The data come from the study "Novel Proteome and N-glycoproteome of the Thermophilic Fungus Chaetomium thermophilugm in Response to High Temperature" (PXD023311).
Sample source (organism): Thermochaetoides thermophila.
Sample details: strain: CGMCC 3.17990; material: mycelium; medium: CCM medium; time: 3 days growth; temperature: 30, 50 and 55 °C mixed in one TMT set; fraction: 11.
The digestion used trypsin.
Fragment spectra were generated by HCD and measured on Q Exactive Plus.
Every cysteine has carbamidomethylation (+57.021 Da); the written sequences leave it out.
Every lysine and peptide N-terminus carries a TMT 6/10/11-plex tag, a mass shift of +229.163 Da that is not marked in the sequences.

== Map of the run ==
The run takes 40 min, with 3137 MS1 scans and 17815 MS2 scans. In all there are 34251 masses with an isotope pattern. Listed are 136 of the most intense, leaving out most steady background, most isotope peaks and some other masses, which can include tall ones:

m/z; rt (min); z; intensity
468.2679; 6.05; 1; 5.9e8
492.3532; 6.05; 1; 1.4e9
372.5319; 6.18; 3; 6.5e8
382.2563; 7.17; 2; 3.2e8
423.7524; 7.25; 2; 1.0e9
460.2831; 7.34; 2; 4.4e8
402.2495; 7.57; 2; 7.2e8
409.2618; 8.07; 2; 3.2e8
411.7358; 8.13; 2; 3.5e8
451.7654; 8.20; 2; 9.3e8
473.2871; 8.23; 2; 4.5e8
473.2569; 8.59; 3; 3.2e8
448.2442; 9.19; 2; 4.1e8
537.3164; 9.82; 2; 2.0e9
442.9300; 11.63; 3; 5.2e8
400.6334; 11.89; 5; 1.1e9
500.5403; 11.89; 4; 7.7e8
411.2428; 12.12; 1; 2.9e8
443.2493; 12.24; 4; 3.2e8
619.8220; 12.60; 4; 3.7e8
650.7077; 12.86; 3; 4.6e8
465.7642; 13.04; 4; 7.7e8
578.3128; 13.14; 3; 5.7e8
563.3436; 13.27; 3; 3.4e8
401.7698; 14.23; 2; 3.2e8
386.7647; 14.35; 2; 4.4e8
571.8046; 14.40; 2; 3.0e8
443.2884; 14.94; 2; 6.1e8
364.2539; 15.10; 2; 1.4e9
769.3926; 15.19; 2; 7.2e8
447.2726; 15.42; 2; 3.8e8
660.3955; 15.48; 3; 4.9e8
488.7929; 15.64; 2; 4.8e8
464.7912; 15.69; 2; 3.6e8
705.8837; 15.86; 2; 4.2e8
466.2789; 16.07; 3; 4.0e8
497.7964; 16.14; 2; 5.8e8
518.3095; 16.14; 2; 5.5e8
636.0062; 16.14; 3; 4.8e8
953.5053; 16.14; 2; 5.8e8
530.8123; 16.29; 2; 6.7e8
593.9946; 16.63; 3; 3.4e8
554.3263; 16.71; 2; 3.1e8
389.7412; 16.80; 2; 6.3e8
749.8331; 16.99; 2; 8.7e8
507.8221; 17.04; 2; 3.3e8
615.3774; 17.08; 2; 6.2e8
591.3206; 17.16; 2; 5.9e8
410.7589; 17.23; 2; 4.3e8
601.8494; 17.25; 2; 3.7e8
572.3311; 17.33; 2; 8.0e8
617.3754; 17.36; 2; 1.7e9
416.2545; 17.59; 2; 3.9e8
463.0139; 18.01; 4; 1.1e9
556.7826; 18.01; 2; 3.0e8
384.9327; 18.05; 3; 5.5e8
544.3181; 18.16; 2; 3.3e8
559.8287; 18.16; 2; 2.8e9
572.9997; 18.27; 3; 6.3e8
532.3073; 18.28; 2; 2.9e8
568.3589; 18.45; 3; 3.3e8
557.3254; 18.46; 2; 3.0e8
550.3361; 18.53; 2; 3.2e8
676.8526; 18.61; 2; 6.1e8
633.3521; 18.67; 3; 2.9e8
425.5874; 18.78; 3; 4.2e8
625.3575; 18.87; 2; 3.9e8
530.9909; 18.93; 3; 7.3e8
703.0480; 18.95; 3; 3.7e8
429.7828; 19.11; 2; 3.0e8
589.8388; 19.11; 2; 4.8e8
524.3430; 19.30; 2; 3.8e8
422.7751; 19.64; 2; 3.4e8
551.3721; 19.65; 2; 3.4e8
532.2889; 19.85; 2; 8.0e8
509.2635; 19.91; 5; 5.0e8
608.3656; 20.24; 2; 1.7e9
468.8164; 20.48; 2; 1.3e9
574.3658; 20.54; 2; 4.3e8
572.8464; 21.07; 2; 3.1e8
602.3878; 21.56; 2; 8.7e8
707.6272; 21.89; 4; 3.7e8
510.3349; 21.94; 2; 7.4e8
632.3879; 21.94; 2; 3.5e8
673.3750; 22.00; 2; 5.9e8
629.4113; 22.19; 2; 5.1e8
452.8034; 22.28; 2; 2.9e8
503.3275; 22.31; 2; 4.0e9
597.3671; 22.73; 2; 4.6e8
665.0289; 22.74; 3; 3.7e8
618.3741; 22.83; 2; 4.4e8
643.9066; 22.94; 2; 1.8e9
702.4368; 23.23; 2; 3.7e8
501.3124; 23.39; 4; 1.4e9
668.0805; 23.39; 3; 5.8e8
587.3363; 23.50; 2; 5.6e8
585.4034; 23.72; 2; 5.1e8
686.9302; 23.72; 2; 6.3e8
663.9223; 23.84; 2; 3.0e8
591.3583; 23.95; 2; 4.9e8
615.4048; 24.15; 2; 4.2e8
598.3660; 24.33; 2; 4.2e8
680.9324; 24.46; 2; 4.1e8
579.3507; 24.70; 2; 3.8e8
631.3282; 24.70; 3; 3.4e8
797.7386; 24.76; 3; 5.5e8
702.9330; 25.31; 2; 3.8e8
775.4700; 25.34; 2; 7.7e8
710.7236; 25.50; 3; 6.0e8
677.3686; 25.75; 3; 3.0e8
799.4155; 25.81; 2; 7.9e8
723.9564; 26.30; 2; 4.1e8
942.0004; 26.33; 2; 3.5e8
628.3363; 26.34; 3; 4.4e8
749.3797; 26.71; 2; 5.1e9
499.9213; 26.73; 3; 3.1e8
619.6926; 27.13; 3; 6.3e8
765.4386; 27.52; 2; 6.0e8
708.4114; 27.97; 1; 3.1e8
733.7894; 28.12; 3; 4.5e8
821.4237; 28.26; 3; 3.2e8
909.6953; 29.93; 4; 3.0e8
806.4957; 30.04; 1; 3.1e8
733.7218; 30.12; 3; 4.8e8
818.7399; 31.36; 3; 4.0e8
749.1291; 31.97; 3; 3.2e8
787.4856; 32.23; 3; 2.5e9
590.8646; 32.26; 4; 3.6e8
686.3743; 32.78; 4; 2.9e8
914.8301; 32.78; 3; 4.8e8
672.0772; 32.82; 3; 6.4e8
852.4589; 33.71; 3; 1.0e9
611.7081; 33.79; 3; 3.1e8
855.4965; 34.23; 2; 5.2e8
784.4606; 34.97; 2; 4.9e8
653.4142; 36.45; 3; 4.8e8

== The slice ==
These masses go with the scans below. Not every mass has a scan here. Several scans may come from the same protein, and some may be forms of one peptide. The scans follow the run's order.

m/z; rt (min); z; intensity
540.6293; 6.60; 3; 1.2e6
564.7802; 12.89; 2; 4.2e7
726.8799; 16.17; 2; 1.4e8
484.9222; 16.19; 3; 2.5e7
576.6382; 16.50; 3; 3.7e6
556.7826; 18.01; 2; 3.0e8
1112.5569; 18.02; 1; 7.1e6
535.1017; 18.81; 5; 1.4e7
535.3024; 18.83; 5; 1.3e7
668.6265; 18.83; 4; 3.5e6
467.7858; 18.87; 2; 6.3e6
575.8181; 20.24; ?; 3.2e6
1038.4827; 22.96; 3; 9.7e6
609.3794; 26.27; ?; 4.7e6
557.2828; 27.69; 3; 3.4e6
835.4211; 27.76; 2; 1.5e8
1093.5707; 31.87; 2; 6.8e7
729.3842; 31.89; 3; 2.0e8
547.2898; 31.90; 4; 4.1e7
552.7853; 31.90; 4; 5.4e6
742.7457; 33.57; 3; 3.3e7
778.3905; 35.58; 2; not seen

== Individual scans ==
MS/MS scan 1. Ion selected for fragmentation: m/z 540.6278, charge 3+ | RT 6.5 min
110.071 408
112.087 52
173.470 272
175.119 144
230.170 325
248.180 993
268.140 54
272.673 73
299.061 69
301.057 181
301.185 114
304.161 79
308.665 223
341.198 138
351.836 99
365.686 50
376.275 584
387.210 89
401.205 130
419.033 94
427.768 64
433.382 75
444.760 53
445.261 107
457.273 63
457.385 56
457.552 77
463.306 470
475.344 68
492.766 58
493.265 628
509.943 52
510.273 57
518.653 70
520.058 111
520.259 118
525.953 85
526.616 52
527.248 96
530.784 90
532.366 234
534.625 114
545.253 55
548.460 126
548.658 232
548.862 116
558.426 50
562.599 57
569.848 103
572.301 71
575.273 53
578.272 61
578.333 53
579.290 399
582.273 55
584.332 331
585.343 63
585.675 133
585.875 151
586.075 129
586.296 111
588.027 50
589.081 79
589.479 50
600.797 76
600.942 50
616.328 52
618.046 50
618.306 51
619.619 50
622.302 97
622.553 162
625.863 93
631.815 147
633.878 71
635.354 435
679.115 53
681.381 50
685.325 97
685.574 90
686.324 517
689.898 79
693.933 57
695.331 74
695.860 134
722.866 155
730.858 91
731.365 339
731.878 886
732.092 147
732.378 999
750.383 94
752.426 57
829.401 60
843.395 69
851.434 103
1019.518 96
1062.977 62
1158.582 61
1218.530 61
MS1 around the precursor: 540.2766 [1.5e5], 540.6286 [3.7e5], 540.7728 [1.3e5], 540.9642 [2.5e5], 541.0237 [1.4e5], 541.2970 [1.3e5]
Call: SGARPATN(+0.98)GDSK [0.99]
Interpreted peaks: R-NH3 immonium (112.087), intact tag (230.170), b4(2+) (301.185), b5-NH3(2+) (341.198), y1 (376.275), b3 (445.261), y2 (463.306), b8(2+) (493.265), precursor-H2O(3+) (534.625), y3 (578.333), b10(2+) (579.290), b4-NH3 (584.332), y4 (635.354), b5-NH3 (681.381), y5-H2O (732.378), y5 (750.383), b6-NH3 (752.426), y6 (851.434), y8 (1019.518), y9-NH3 (1158.582)

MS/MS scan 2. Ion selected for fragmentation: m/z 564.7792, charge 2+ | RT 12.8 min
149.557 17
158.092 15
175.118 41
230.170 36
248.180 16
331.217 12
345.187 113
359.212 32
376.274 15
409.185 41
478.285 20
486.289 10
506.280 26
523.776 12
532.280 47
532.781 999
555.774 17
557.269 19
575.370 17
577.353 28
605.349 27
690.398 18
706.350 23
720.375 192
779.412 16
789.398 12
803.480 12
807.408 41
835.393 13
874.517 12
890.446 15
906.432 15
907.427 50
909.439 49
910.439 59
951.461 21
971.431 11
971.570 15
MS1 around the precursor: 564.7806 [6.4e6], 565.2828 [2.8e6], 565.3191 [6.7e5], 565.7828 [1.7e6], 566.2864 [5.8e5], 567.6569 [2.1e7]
Call: EFVDSM(+15.99)R [0.99]
Interpreted peaks: y1-NH3 (158.092), y1 (175.118), intact tag (230.170), a1 (331.217), y3-CH4SO (345.187), b1 (359.212), y3 (409.185), a2 (478.285), b2 (506.280), precursor-CH4SO(2+) (532.781), precursor-H2O(2+) (555.774), a3 (577.353), b3 (605.349), y6-CH4SO (706.350), b4 (720.375), a5 (779.412), b5-H2O (789.398), b5 (807.408), b6-CH4SO (890.446)

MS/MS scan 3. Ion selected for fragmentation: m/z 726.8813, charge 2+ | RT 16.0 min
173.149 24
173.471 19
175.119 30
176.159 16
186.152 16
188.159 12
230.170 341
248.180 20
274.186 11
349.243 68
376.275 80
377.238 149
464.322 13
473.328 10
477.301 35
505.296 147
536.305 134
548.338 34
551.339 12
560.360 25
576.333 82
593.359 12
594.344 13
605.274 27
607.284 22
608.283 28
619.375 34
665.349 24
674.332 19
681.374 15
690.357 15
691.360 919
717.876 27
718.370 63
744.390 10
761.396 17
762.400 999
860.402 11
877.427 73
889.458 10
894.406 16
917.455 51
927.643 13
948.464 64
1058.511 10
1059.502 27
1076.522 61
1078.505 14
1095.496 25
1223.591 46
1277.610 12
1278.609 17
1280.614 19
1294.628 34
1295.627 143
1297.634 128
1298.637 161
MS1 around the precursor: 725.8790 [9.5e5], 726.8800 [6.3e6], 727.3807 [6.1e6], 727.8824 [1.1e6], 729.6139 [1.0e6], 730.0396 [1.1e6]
Call: FQADPECK [0.99]
Interpreted peaks: intact tag (230.170), a1 (349.243), y1 (376.275), b1 (377.238), a2 (477.301), b2 (505.296), y2 (536.305), a3 (548.338), b3 (576.333), y3 (665.349), b4-NH3 (674.332), b4 (691.360), precursor-H2O(2+) (717.876), precursor-NH3(2+) (718.370), y4-H2O (744.390), y4 (762.400), y5-NH3 (860.402), y5 (877.427), a6 (889.458), b6 (917.455), y6 (948.464), y7-H2O (1058.511), y7-NH3 (1059.502), y7 (1076.522)

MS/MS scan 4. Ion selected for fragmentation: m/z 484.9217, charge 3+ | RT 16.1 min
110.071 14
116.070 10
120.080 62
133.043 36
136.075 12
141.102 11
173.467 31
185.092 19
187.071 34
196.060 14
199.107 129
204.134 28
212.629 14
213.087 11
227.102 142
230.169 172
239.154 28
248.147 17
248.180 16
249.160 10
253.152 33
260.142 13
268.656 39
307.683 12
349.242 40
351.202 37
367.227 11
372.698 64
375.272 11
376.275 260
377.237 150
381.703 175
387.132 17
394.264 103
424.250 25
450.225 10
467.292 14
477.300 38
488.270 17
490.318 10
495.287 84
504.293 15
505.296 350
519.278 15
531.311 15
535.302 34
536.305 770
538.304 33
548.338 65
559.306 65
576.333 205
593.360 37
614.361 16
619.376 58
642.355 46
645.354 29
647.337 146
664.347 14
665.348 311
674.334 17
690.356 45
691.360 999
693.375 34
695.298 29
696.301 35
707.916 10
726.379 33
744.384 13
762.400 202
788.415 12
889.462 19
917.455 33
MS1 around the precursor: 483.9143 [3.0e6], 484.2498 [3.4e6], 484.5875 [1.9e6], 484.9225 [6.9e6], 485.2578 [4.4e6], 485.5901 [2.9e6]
The same neutral mass as scan 3, in a different charge state and at about the same time. Recurring here: that scan's b2, b3, b4, b6, y1, y2, y3 and y4.
Call: FQADPECK [0.99]
Interpreted peaks: F immonium (120.080), C(cam) immonium (133.043), internal DP-CO (185.092), internal AD (187.071), internal PE-CO (199.107), internal DP (213.087), internal PE (227.102), intact tag (230.169), y2-NH3(2+) (260.142), y2(2+) (268.656), a1 (349.242), y4-H2O(2+) (372.698), y1 (376.275), b1 (377.237), y4(2+) (381.703), internal PEC (387.132), a2 (477.300), b2-NH3 (488.270), b2 (505.296), y2-NH3 (519.278), y2 (536.305), a3 (548.338), b3-NH3 (559.306), b3 (576.333), y3-H2O (647.337), y3 (665.348), b4-NH3 (674.334), b4 (691.360), y4-H2O (744.384), y4 (762.400), b5 (788.415), a6 (889.462), b6 (917.455)

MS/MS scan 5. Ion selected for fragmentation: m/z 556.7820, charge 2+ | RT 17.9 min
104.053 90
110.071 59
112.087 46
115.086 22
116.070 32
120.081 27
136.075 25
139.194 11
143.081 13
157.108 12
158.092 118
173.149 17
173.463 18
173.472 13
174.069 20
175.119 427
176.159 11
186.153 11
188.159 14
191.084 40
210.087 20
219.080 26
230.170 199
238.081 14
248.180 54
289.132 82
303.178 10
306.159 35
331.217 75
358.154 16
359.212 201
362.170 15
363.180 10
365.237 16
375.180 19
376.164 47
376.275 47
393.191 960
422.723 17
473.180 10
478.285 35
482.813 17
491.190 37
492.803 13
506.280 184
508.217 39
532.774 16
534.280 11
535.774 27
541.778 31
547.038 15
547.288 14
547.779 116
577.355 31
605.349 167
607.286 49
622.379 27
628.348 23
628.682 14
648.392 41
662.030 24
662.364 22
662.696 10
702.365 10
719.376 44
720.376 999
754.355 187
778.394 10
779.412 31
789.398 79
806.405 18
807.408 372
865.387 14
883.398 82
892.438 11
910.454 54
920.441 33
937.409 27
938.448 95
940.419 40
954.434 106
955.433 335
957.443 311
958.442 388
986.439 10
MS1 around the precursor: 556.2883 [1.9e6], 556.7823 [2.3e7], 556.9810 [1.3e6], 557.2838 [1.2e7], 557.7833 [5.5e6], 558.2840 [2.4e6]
Compared with scan 2, this peptide measures about 15.99 Da lighter. Recurring here: scan 2's b1, b2, b3, b4, b5 and y1. Moved by the same mass: that scan's y3 to 393.191.
Call: EFVDSMR [0.99]
Interpreted peaks: M immonium (104.053), R-NH3 immonium (112.087), F immonium (120.081), y1-H2O (157.108), y1-NH3 (158.092), y1 (175.119), internal SM-CO (191.084), internal SM (219.080), intact tag (230.170), y2-NH3 (289.132), y2 (306.159), a1 (331.217), b1 (359.212), internal FVD (362.170), y3-H2O (375.180), y3-NH3 (376.164), y3 (393.191), a2 (478.285), y4-NH3 (491.190), b2 (506.280), y4 (508.217), precursor-H2O(2+) (547.779), a3 (577.355), b3 (605.349), y5 (607.286), b4-H2O (702.365), b4 (720.376), y6 (754.355), a5 (779.412), b5-H2O (789.398), b5 (807.408), a6 (910.454), b6-H2O (920.441), b6 (938.448)

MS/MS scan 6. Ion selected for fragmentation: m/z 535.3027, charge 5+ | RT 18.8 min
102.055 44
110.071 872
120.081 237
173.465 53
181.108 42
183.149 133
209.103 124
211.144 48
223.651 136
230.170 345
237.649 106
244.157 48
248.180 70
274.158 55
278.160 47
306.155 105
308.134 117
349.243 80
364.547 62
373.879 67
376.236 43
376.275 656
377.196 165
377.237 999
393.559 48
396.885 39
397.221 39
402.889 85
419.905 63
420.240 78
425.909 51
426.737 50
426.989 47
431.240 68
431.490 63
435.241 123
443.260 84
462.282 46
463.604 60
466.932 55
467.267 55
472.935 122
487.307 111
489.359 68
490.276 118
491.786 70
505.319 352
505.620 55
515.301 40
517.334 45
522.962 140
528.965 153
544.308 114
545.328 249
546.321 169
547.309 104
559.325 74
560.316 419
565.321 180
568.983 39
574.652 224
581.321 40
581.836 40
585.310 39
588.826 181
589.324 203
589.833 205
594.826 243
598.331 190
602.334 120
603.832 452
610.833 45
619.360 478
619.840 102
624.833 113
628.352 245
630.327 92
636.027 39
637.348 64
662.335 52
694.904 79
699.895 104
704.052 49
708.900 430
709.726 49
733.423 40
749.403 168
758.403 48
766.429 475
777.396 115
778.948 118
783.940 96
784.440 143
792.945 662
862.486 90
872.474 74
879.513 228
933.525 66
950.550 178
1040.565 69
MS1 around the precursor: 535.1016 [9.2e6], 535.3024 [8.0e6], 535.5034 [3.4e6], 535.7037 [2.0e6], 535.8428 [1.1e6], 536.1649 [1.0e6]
Call: FPAPSRPHSPLPAHALFNEK selected as M+1 [0.99]
Interpreted peaks: E immonium (102.055), H immonium (110.071), F immonium (120.081), internal AH-CO (181.108), internal PL-CO (183.149), internal AH (209.103), internal PL (211.144), intact tag (230.170), y2-H2O(2+) (244.157), internal PAH (306.155), a1 (349.243), b8(3+) (373.879), y1 (376.275), internal PAHA (377.196), b1 (377.237), b9(3+) (402.889), b10(3+) (435.241), b6(2+) (443.260), y6-NH3(2+) (467.267), b11(3+) (472.935), y2-H2O (487.307), internal PAHAL (490.276), b7(2+) (491.786), y2 (505.319), a3 (517.334), b13(3+) (528.965), y7(2+) (544.308), b3 (545.328), b8(2+) (560.316), b14(3+) (574.652), b9-H2O(2+) (594.826), b15(3+) (598.331), y3-NH3 (602.334), b9(2+) (603.832), y3 (619.360), y9-NH3(2+) (619.840), y9(2+) (628.352), b16(3+) (636.027), internal PAHALF (637.348), internal PSRPHS (662.335), b11-H2O(2+) (699.895), b11(2+) (708.900), y17(3+) (709.726), y11(2+) (733.423), y4-NH3 (749.403), y4 (766.429), b13-H2O(2+) (783.940), b13-H2O(2+) isotope (784.440), b13(2+) (792.945), y5-NH3 (862.486), y5 (879.513), y6-NH3 (933.525), y6 (950.550)

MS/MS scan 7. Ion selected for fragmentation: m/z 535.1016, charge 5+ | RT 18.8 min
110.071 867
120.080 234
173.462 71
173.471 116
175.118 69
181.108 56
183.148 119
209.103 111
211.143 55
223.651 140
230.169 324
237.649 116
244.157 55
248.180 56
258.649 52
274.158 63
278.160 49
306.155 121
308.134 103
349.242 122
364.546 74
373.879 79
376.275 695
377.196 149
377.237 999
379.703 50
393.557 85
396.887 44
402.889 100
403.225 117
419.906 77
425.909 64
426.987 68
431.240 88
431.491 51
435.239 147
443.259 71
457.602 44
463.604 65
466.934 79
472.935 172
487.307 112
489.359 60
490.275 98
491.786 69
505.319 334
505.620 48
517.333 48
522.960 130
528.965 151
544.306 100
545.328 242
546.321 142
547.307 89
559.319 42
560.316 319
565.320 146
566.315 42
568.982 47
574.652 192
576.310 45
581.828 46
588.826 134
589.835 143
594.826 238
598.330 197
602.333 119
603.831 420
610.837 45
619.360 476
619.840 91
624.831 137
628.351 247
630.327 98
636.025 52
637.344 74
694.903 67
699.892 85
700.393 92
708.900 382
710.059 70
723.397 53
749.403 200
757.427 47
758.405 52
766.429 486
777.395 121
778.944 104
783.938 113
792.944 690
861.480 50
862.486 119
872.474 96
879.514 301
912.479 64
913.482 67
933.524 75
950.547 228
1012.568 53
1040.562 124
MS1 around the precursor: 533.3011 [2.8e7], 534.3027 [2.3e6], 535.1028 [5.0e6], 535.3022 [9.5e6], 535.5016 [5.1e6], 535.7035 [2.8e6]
Call: FPAPSRPHSPLPAHALFNEK [0.99]
Interpreted peaks: H immonium (110.071), F immonium (120.080), internal AH-CO (181.108), internal PL-CO (183.148), internal AH (209.103), internal PL (211.143), intact tag (230.169), y2-H2O(2+) (244.157), internal PAH (306.155), a1 (349.242), b8(3+) (373.879), y1 (376.275), b1 (377.237), b9(3+) (402.889), b9(3+) isotope (403.225), b10(3+) (435.239), b6(2+) (443.259), b11(3+) (472.935), y2-H2O (487.307), internal PAHAL (490.275), b7(2+) (491.786), y2 (505.319), a3 (517.333), b13(3+) (528.965), y7(2+) (544.306), b3 (545.328), b8(2+) (560.316), b14(3+) (574.652), b9-H2O(2+) (594.826), b15(3+) (598.330), y3-NH3 (602.333), b9(2+) (603.831), y3 (619.360), y9-NH3(2+) (619.840), y9(2+) (628.351), b16(3+) (636.025), internal PAHALF (637.344), b11-H2O(2+) (699.892), b11-NH3(2+) (700.393), b11(2+) (708.900), y4-NH3 (749.403), b12(2+) (757.427), y4 (766.429), b13-H2O(2+) (783.938), b13(2+) (792.944), b14(2+) (861.480), y5-NH3 (862.486), y5 (879.514), y6-NH3 (933.524), y6 (950.547)

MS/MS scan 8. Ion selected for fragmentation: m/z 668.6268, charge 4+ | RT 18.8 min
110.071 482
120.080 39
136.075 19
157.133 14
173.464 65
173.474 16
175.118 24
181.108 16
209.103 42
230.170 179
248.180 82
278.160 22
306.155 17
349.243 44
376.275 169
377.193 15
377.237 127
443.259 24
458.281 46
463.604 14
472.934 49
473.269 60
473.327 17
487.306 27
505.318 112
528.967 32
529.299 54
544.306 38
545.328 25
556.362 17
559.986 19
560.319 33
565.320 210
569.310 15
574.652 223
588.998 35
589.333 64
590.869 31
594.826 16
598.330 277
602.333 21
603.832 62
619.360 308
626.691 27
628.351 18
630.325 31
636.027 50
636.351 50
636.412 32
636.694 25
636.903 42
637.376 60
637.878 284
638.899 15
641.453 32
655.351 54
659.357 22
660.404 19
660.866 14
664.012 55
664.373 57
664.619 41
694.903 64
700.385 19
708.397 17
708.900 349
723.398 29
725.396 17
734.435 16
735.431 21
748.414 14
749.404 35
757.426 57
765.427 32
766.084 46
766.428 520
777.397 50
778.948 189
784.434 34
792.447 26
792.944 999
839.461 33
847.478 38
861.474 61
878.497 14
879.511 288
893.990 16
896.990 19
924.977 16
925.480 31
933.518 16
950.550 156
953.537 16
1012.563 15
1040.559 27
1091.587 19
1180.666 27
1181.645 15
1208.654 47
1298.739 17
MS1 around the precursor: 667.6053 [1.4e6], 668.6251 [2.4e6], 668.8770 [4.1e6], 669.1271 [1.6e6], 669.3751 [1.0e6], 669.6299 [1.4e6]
The same neutral mass as scan 7, in a different charge state and at about the same time. The peaks in common include that scan's y1, y2, y3, y4, y5, y6, y7(2+) and y9(2+).
Call: FPAPSRPHSPLPAHALFNEK [0.99]
Interpreted peaks: H immonium (110.071), F immonium (120.080), internal AH-CO (181.108), internal AH (209.103), intact tag (230.170), internal PAH (306.155), a1 (349.243), y1 (376.275), internal PAHA (377.193), b1 (377.237), b6(2+) (443.259), b11(3+) (472.934), b11(3+) isotope (473.269), y2-H2O (487.306), y2 (505.318), b13(3+) (528.967), b13(3+) isotope (529.299), y7(2+) (544.306), b3 (545.328), b8(2+) (560.319), b14(3+) (574.652), b9-H2O(2+) (594.826), b15(3+) (598.330), y3-NH3 (602.333), b9(2+) (603.832), y3 (619.360), y9(2+) (628.351), b16(3+) (636.027), precursor-NH3(4+) (664.373), precursor-NH3(4+) isotope (664.619), b11-NH3(2+) (700.385), b11(2+) (708.900), y4-H2O (748.414), y4-NH3 (749.404), b12(2+) (757.426), b19(3+) (766.084), y4 (766.428), b13-NH3(2+) (784.434), b13(2+) (792.944), b14(2+) (861.474), y5 (879.511), y14(2+) (893.990), b15(2+) (896.990), y6-NH3 (933.518), y6 (950.550), b16(2+) (953.537)

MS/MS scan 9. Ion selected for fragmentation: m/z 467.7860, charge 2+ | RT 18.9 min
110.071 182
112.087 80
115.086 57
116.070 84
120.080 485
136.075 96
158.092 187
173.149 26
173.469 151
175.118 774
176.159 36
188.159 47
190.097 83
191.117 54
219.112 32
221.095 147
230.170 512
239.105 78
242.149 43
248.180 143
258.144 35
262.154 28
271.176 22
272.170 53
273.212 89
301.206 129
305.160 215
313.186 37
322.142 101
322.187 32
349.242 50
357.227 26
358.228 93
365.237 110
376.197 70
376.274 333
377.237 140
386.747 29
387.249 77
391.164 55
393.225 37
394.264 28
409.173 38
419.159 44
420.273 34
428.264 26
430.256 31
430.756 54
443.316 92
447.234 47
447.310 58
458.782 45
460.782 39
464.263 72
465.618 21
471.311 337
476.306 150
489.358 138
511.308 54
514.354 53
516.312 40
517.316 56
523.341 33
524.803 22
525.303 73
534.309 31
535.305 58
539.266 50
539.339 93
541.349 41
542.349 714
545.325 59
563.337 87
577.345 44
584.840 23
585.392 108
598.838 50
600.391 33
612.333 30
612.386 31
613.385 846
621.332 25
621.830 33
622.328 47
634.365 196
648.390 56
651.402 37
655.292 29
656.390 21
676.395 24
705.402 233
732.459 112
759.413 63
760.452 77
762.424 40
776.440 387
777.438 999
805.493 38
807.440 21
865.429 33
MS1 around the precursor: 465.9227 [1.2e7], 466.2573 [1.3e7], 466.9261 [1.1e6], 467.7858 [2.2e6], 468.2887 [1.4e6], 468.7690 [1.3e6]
Call: AGLAAFR [0.99]
Interpreted peaks: R-NH3 immonium (112.087), F immonium (120.080), y1-NH3 (158.092), y1 (175.118), internal AF-CO (191.117), internal AF (219.112), intact tag (230.170), internal GLA (242.149), a1 (273.212), b1 (301.206), y2-NH3 (305.160), internal GLAA (313.186), y2 (322.187), b2 (358.228), y3-NH3 (376.197), y3 (393.225), a3 (443.316), y4-NH3 (447.234), precursor-H2O(2+) (458.782), y4 (464.263), b3 (471.311), a4 (514.354), b4 (542.349), y5 (577.345), a5 (585.392), b5 (613.385), y6 (634.365), a6 (732.459), b6 (760.452)

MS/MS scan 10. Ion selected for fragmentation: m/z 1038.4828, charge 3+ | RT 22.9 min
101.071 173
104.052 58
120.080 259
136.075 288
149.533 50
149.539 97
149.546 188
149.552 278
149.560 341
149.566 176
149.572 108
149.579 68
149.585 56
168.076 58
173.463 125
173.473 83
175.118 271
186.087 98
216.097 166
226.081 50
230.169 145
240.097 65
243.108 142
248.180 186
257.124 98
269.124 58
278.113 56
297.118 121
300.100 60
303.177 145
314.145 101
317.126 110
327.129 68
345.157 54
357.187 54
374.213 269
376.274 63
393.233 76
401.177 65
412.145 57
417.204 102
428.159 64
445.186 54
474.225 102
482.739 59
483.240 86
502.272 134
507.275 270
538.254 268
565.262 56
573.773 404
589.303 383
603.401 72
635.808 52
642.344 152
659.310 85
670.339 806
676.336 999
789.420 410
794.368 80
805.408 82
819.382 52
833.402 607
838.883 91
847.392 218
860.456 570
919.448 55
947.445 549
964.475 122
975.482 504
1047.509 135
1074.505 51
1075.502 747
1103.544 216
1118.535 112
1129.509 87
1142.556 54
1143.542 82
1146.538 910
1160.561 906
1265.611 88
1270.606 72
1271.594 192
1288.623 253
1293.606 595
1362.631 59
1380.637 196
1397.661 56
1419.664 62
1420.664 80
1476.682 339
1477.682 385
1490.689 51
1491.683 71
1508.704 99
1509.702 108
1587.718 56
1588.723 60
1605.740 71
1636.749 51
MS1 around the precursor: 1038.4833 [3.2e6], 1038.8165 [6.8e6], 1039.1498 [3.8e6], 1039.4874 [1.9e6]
Call: YNYYNQAFSQQGMQGQDALSSQAQR selected as M+1 [0.99]
Interpreted peaks: Q immonium (101.071), M immonium (104.052), F immonium (120.080), Y immonium (136.075), y1 (175.118), internal QG (186.087), internal SQ (216.097), intact tag (230.169), internal NQ (243.108), internal QQ (257.124), internal NY (278.113), y2 (303.177), internal NQA (314.145), internal QGM (317.126), y3-NH3 (357.187), y3 (374.213), b1 (393.233), internal SQQG (401.177), internal QQGM (445.186), y4 (502.272), b2 (507.275), y5 (589.303), y12-H2O(2+) (635.808), a3 (642.344), y6-NH3 (659.310), b3 (670.339), y6 (676.336), y7 (789.420), y15-NH3(2+) (794.368), a4 (805.408), b4 (833.402), y8 (860.456), a5 (919.448), b5 (947.445), y9 (975.482), a6 (1047.509), y20-H2O(2+) (1074.505), b6 (1075.502), y10 (1103.544), b7-NH3 (1129.509), y11-H2O (1142.556), y11-NH3 (1143.542), b7 (1146.538), y11 (1160.561), a8 (1265.611), y12-H2O (1270.606), y12-NH3 (1271.594), y12 (1288.623), b8 (1293.606), b9-H2O (1362.631), b9 (1380.637), y13 (1419.664), y13 isotope (1420.664), y14 (1476.682), y14 isotope (1477.682), b10-H2O (1490.689), b10-NH3 (1491.683), b10 (1508.704), b10 isotope (1509.702), y15-NH3 (1587.718), y15-NH3 isotope (1588.723), b11 (1636.749)

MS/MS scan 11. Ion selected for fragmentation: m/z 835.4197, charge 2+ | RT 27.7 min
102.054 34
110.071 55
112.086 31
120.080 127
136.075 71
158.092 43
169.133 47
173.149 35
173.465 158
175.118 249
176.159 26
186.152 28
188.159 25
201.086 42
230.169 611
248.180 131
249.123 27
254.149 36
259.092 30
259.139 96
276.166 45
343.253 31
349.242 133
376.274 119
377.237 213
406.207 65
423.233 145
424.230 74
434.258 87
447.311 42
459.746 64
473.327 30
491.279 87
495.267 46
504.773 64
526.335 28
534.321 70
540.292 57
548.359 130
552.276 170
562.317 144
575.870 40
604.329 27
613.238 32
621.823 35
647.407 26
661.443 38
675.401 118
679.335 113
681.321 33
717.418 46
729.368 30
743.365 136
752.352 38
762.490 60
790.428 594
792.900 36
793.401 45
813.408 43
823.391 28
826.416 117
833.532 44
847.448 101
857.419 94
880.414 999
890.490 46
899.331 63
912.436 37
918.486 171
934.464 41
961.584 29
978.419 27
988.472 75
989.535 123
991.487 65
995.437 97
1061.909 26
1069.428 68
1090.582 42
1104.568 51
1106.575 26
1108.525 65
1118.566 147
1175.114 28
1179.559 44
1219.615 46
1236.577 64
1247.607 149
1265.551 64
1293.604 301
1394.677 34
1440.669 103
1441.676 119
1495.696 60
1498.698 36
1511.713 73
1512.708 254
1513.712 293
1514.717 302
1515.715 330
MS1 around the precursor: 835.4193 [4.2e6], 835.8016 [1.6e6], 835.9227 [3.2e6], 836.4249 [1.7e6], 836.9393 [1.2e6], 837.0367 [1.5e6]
Call: FGGALDGAAEEFTR [0.99]
Interpreted peaks: E immonium (102.054), R-NH3 immonium (112.086), F immonium (120.080), y1-NH3 (158.092), y1 (175.118), internal AE (201.086), intact tag (230.169), internal FT (249.123), internal EE (259.092), y2-NH3 (259.139), y2 (276.166), a1 (349.242), b1 (377.237), y3-NH3 (406.207), y3 (423.233), b2 (434.258), b3 (491.279), a4 (534.321), y4 (552.276), b4 (562.317), a5 (647.407), b5 (675.401), y5 (681.321), y6 (752.352), b6 (790.428), y7 (823.391), precursor-H2O(2+) (826.416), b7 (847.448), y8 (880.414), a8 (890.490), b8 (918.486), y9-NH3 (978.419), y9 (995.437), y10 (1108.525), b10 (1118.566), y11 (1179.559), a11 (1219.615), y12 (1236.577), b11 (1247.607), y13 (1293.604), b12 (1394.677)

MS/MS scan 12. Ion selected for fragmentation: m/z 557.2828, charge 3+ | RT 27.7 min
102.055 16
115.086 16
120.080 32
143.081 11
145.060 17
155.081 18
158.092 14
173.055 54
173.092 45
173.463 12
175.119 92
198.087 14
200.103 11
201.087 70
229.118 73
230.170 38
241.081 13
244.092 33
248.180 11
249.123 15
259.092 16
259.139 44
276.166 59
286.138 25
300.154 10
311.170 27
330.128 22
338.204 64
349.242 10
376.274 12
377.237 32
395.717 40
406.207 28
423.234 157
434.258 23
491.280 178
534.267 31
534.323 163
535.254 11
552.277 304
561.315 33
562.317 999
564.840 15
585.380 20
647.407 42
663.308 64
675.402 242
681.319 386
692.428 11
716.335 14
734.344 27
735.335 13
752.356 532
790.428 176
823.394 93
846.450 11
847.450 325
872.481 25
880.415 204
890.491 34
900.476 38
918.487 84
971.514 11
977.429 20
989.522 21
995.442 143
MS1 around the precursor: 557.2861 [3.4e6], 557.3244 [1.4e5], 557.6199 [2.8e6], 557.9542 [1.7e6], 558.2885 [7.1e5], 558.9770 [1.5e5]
The same neutral mass as scan 11, at another charge and at about the same time. Shared peaks include scan 11's y2, y3, y4, y5, y6, y7, y8 and y9.
Call: FGGALDGAAEEFTR [0.99]
Interpreted peaks: E immonium (102.055), internal AA-CO (115.086), F immonium (120.080), internal AA (143.081), internal DG-CO (145.060), y1-NH3 (158.092), internal DG (173.055), internal AE-CO (173.092), y1 (175.119), internal GAA (200.103), internal AE (201.087), internal LD (229.118), intact tag (230.170), internal EE-H2O (241.081), internal DGA (244.092), internal FT (249.123), internal EE (259.092), y2-NH3 (259.139), y2 (276.166), internal LDG (286.138), internal ALD (300.154), internal AEE (330.128), a1 (349.242), b1 (377.237), y3-NH3 (406.207), y3 (423.234), b2 (434.258), b3 (491.280), y4-H2O (534.267), a4 (534.323), y4-NH3 (535.254), y4 (552.277), b4 (562.317), a5 (647.407), y5-H2O (663.308), b5 (675.402), y5 (681.319), y6-H2O (734.344), y6-NH3 (735.335), y6 (752.356), b6 (790.428), y7 (823.394), b7 (847.450), y8 (880.415), a8 (890.491), b8-H2O (900.476), b8 (918.487), b9-H2O (971.514), y9-H2O (977.429), b9 (989.522), y9 (995.442)

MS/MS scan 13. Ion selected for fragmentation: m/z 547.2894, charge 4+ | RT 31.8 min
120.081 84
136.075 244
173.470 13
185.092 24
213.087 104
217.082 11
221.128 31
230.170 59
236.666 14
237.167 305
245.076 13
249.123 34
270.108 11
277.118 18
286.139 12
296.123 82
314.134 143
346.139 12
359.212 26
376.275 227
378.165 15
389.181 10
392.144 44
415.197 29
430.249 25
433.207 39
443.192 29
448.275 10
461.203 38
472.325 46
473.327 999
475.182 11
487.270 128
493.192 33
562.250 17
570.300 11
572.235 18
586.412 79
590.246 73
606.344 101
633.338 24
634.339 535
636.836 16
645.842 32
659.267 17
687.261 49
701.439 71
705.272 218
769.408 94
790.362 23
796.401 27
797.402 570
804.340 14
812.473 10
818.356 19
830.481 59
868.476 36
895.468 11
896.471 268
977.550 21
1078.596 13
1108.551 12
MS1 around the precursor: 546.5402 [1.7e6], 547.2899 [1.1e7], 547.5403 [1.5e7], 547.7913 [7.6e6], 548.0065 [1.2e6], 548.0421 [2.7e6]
Call: EAGFYVPDTFEDLPK [0.99]
Interpreted peaks: F immonium (120.081), Y immonium (136.075), internal PD-CO (185.092), internal PD (213.087), internal DT (217.082), internal TF-CO (221.128), intact tag (230.170), y2(2+) (237.167), internal ED (245.076), internal TF (249.123), internal FE (277.118), internal PDT-H2O (296.123), internal PDT (314.134), b1 (359.212), y1 (376.275), internal TFE (378.165), internal FED (392.144), b2 (430.249), internal PDTF (461.203), y2 (473.327), b3 (487.270), internal DTFE (493.192), y3 (586.412), internal PDTFE (590.246), a4 (606.344), b4 (634.339), y9-H2O(2+) (636.836), y9(2+) (645.842), y4 (701.439), internal PDTFED (705.272), a5 (769.408), b5 (797.402), y5-H2O (812.473), y5 (830.481), a6 (868.476), b6 (896.471), y6 (977.550), y7 (1078.596), b8 (1108.551)

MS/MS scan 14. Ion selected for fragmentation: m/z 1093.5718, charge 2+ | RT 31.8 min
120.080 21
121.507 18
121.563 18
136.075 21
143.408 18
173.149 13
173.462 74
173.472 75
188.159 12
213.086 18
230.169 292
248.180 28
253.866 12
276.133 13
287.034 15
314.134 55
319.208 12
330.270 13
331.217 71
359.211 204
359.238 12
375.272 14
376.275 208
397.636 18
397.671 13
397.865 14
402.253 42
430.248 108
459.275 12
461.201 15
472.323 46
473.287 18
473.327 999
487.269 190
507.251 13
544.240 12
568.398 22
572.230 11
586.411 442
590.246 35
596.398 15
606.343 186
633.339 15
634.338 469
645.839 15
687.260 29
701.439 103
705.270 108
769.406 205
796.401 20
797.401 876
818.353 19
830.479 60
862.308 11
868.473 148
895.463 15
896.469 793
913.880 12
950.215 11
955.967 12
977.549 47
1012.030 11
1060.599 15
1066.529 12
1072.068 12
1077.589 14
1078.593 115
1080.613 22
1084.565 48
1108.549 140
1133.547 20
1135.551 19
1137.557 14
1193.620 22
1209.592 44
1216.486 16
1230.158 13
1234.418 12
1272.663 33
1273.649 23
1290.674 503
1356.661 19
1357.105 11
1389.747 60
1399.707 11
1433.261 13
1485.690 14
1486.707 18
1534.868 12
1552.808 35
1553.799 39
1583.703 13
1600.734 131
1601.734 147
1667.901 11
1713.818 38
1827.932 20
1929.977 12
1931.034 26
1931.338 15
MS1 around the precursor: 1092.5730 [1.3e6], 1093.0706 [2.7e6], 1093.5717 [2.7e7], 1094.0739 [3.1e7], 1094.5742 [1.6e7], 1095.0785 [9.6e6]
The same neutral mass as scan 13, at another charge and at about the same time. Shared peaks include that scan's y1, y2, y3, y4, y5, y6, y7 and y9(2+).
Call: EAGFYVPDTFEDLPK [0.99]
Interpreted peaks: F immonium (120.080), Y immonium (136.075), internal PD (213.086), intact tag (230.169), internal AGF (276.133), internal PDT (314.134), a1 (331.217), b1 (359.211), y1 (376.275), a2 (402.253), b2 (430.248), a3 (459.275), internal PDTF (461.201), y2 (473.327), b3 (487.269), y3-H2O (568.398), y3 (586.411), internal PDTFE (590.246), a4 (606.343), b4 (634.338), y9(2+) (645.839), y4 (701.439), internal PDTFED (705.270), a5 (769.406), b5 (797.401), y5 (830.479), a6 (868.473), b6 (896.469), y6 (977.549), y7 (1078.593), precursor-H2O(2+) (1084.565), b8 (1108.549), y8 (1193.620), b9 (1209.592), y9-H2O (1272.663), y9-NH3 (1273.649), y9 (1290.674), b10 (1356.661), y10 (1389.747), y11 (1552.808), y11 isotope (1553.799), b12 (1600.734), b12 isotope (1601.734), b13 (1713.818), y14 (1827.932)

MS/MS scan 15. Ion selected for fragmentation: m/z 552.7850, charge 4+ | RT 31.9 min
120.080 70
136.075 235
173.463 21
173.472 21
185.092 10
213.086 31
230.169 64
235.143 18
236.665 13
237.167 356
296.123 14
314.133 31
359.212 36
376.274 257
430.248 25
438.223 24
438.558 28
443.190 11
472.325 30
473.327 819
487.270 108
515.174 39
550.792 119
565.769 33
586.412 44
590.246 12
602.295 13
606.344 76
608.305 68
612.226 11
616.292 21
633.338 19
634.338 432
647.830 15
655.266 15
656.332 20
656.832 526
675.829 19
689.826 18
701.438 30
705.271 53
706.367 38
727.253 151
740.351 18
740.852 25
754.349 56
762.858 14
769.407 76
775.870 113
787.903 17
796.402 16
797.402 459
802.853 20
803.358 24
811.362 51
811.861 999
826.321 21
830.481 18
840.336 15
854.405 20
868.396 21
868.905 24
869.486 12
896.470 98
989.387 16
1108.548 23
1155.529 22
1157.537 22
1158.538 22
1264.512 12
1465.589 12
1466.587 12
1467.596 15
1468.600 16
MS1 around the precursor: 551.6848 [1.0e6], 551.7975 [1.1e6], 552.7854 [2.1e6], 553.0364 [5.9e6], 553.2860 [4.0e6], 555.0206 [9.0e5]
Call: not identified

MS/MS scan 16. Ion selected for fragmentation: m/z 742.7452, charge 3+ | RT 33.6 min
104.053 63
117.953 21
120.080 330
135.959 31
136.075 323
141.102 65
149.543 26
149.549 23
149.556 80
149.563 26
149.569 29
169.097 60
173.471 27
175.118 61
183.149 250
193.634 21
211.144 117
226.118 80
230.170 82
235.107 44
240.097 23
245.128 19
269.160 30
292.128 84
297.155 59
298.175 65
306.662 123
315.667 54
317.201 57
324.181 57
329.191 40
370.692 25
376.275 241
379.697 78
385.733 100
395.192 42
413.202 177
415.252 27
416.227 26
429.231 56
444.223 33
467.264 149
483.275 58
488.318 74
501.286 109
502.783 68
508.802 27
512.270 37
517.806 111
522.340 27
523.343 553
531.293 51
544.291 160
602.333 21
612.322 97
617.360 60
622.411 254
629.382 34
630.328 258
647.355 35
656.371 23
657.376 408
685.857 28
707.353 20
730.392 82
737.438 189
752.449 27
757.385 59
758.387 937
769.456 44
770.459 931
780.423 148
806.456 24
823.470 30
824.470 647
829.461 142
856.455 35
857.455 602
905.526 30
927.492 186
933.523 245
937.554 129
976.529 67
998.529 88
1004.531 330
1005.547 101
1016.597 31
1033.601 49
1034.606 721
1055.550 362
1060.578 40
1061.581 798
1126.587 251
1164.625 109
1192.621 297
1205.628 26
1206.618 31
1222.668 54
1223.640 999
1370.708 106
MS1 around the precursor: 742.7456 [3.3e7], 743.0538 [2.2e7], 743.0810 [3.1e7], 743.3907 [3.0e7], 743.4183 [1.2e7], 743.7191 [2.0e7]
Call: GQELLYAGMPISDVFK [0.99]
Interpreted peaks: M immonium (104.053), F immonium (120.080), Y immonium (136.075), internal PI-CO (183.149), internal PI (211.144), intact tag (230.170), internal YA (235.107), internal YAG (292.128), internal PIS (298.175), y1 (376.275), internal PISD (413.202), b2 (415.252), y7-H2O(2+) (508.802), internal PISDV (512.270), y7(2+) (517.806), y2 (523.343), b3 (544.291), y3 (622.411), a4 (629.382), y10(2+) (647.355), b4 (657.376), y4 (737.438), b5-H2O (752.449), b5 (770.459), y5-H2O (806.456), y5 (824.470), a6 (905.526), b6 (933.523), y6 (937.554), y7-H2O (1016.597), y7 (1034.606), b8 (1061.581), a9 (1164.625), b9 (1192.621), y9 (1222.668)

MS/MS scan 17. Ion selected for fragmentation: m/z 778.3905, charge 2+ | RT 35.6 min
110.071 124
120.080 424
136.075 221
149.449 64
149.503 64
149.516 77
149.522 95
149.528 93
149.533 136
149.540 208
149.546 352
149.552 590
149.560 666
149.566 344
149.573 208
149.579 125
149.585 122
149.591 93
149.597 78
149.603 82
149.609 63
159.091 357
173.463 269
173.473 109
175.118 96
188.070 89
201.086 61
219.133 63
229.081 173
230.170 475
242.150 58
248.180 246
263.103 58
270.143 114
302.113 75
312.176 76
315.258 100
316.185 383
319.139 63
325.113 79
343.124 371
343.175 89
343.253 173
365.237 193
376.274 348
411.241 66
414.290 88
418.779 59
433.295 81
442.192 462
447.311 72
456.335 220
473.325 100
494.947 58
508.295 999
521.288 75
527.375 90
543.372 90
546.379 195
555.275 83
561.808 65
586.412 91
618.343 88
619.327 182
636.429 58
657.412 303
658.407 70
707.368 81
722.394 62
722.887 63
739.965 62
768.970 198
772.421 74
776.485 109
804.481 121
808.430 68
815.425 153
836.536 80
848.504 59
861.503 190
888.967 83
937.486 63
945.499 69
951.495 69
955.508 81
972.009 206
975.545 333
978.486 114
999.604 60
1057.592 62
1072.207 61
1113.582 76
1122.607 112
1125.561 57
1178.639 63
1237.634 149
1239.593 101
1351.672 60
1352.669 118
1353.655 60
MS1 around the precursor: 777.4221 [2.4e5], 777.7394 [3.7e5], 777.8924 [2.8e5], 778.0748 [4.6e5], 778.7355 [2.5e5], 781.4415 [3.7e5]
Call: IISGGFGNFDNW [0.99]
Interpreted peaks: F immonium (120.080), W immonium (159.091), intact tag (230.170), y2-NH3 (302.113), a1 (315.258), y2 (319.139), b1 (343.253), b2 (456.335), b3 (543.372), b5 (657.412), a6 (776.485), b6 (804.481), b7 (861.503), b8 (975.545), b9 (1122.607), b10 (1237.634), b11 (1351.672)

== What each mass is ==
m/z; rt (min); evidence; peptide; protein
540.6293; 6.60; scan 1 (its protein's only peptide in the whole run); SGARPATN(+0.98)GDSK; RNA polymerase II degradation factor 1 (G0S6P4) (rests on one peptide)
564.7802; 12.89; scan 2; EFVDSM(+15.99)R; ATP citrate synthase (G0S246)
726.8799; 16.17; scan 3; FQADPECK; ATP citrate synthase (G0S246)
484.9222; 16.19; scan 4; FQADPECK; ATP citrate synthase (G0S246)
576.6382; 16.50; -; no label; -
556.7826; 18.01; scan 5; EFVDSMR; ATP citrate synthase (G0S246)
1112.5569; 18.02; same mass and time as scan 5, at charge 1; EFVDSMR; ATP citrate synthase (G0S246)
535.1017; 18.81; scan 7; FPAPSRPHSPLPAHALFNEK; ATP citrate synthase (G0S246)
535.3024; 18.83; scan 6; FPAPSRPHSPLPAHALFNEK selected as M+1; ATP citrate synthase (G0S246)
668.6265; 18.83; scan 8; FPAPSRPHSPLPAHALFNEK; ATP citrate synthase (G0S246)
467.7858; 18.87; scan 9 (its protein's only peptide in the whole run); AGLAAFR; Hydrolase-like protein (G0RY67) (rests on one peptide)
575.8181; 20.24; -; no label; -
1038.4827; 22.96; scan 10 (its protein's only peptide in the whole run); YNYYNQAFSQQGMQGQDALSSQAQR selected as M+1; RNA polymerase II degradation factor 1 (G0S6P4) (rests on one peptide)
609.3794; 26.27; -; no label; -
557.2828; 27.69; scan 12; FGGALDGAAEEFTR; ATP citrate synthase (G0S246)
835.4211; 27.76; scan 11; FGGALDGAAEEFTR; ATP citrate synthase (G0S246)
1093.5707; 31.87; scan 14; EAGFYVPDTFEDLPK; ATP citrate synthase (G0S246)
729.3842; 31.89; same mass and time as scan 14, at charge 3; EAGFYVPDTFEDLPK; ATP citrate synthase (G0S246)
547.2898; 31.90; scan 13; EAGFYVPDTFEDLPK; ATP citrate synthase (G0S246)
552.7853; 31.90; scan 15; no label; -
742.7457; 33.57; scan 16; GQELLYAGMPISDVFK; ATP citrate synthase (G0S246)
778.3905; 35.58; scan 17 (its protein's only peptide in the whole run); IISGGFGNFDNW; Peptidyl-prolyl cis-trans isomerase-like 2 (G0SFH2) (rests on one peptide)

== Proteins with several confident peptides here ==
- Scans 1 and 10: 2 peptides of RNA polymerase II degradation factor 1 (CTHT_0035110, G0S6P4, Chaetomium thermophilum). These scans cover residues 32-43 and 623-647 of its 955 residues.
- Scans 2, 3, 4, 5, 6, 7, 8, 11, 12, 13, 14 and 16: 6 peptides of ATP citrate synthase (CTHT_0015950, G0S246, Chaetomium thermophilum). These scans cover residues 22-41, 249-256, 326-340, 394-409, 480-493 and 503-509 of its 659 residues.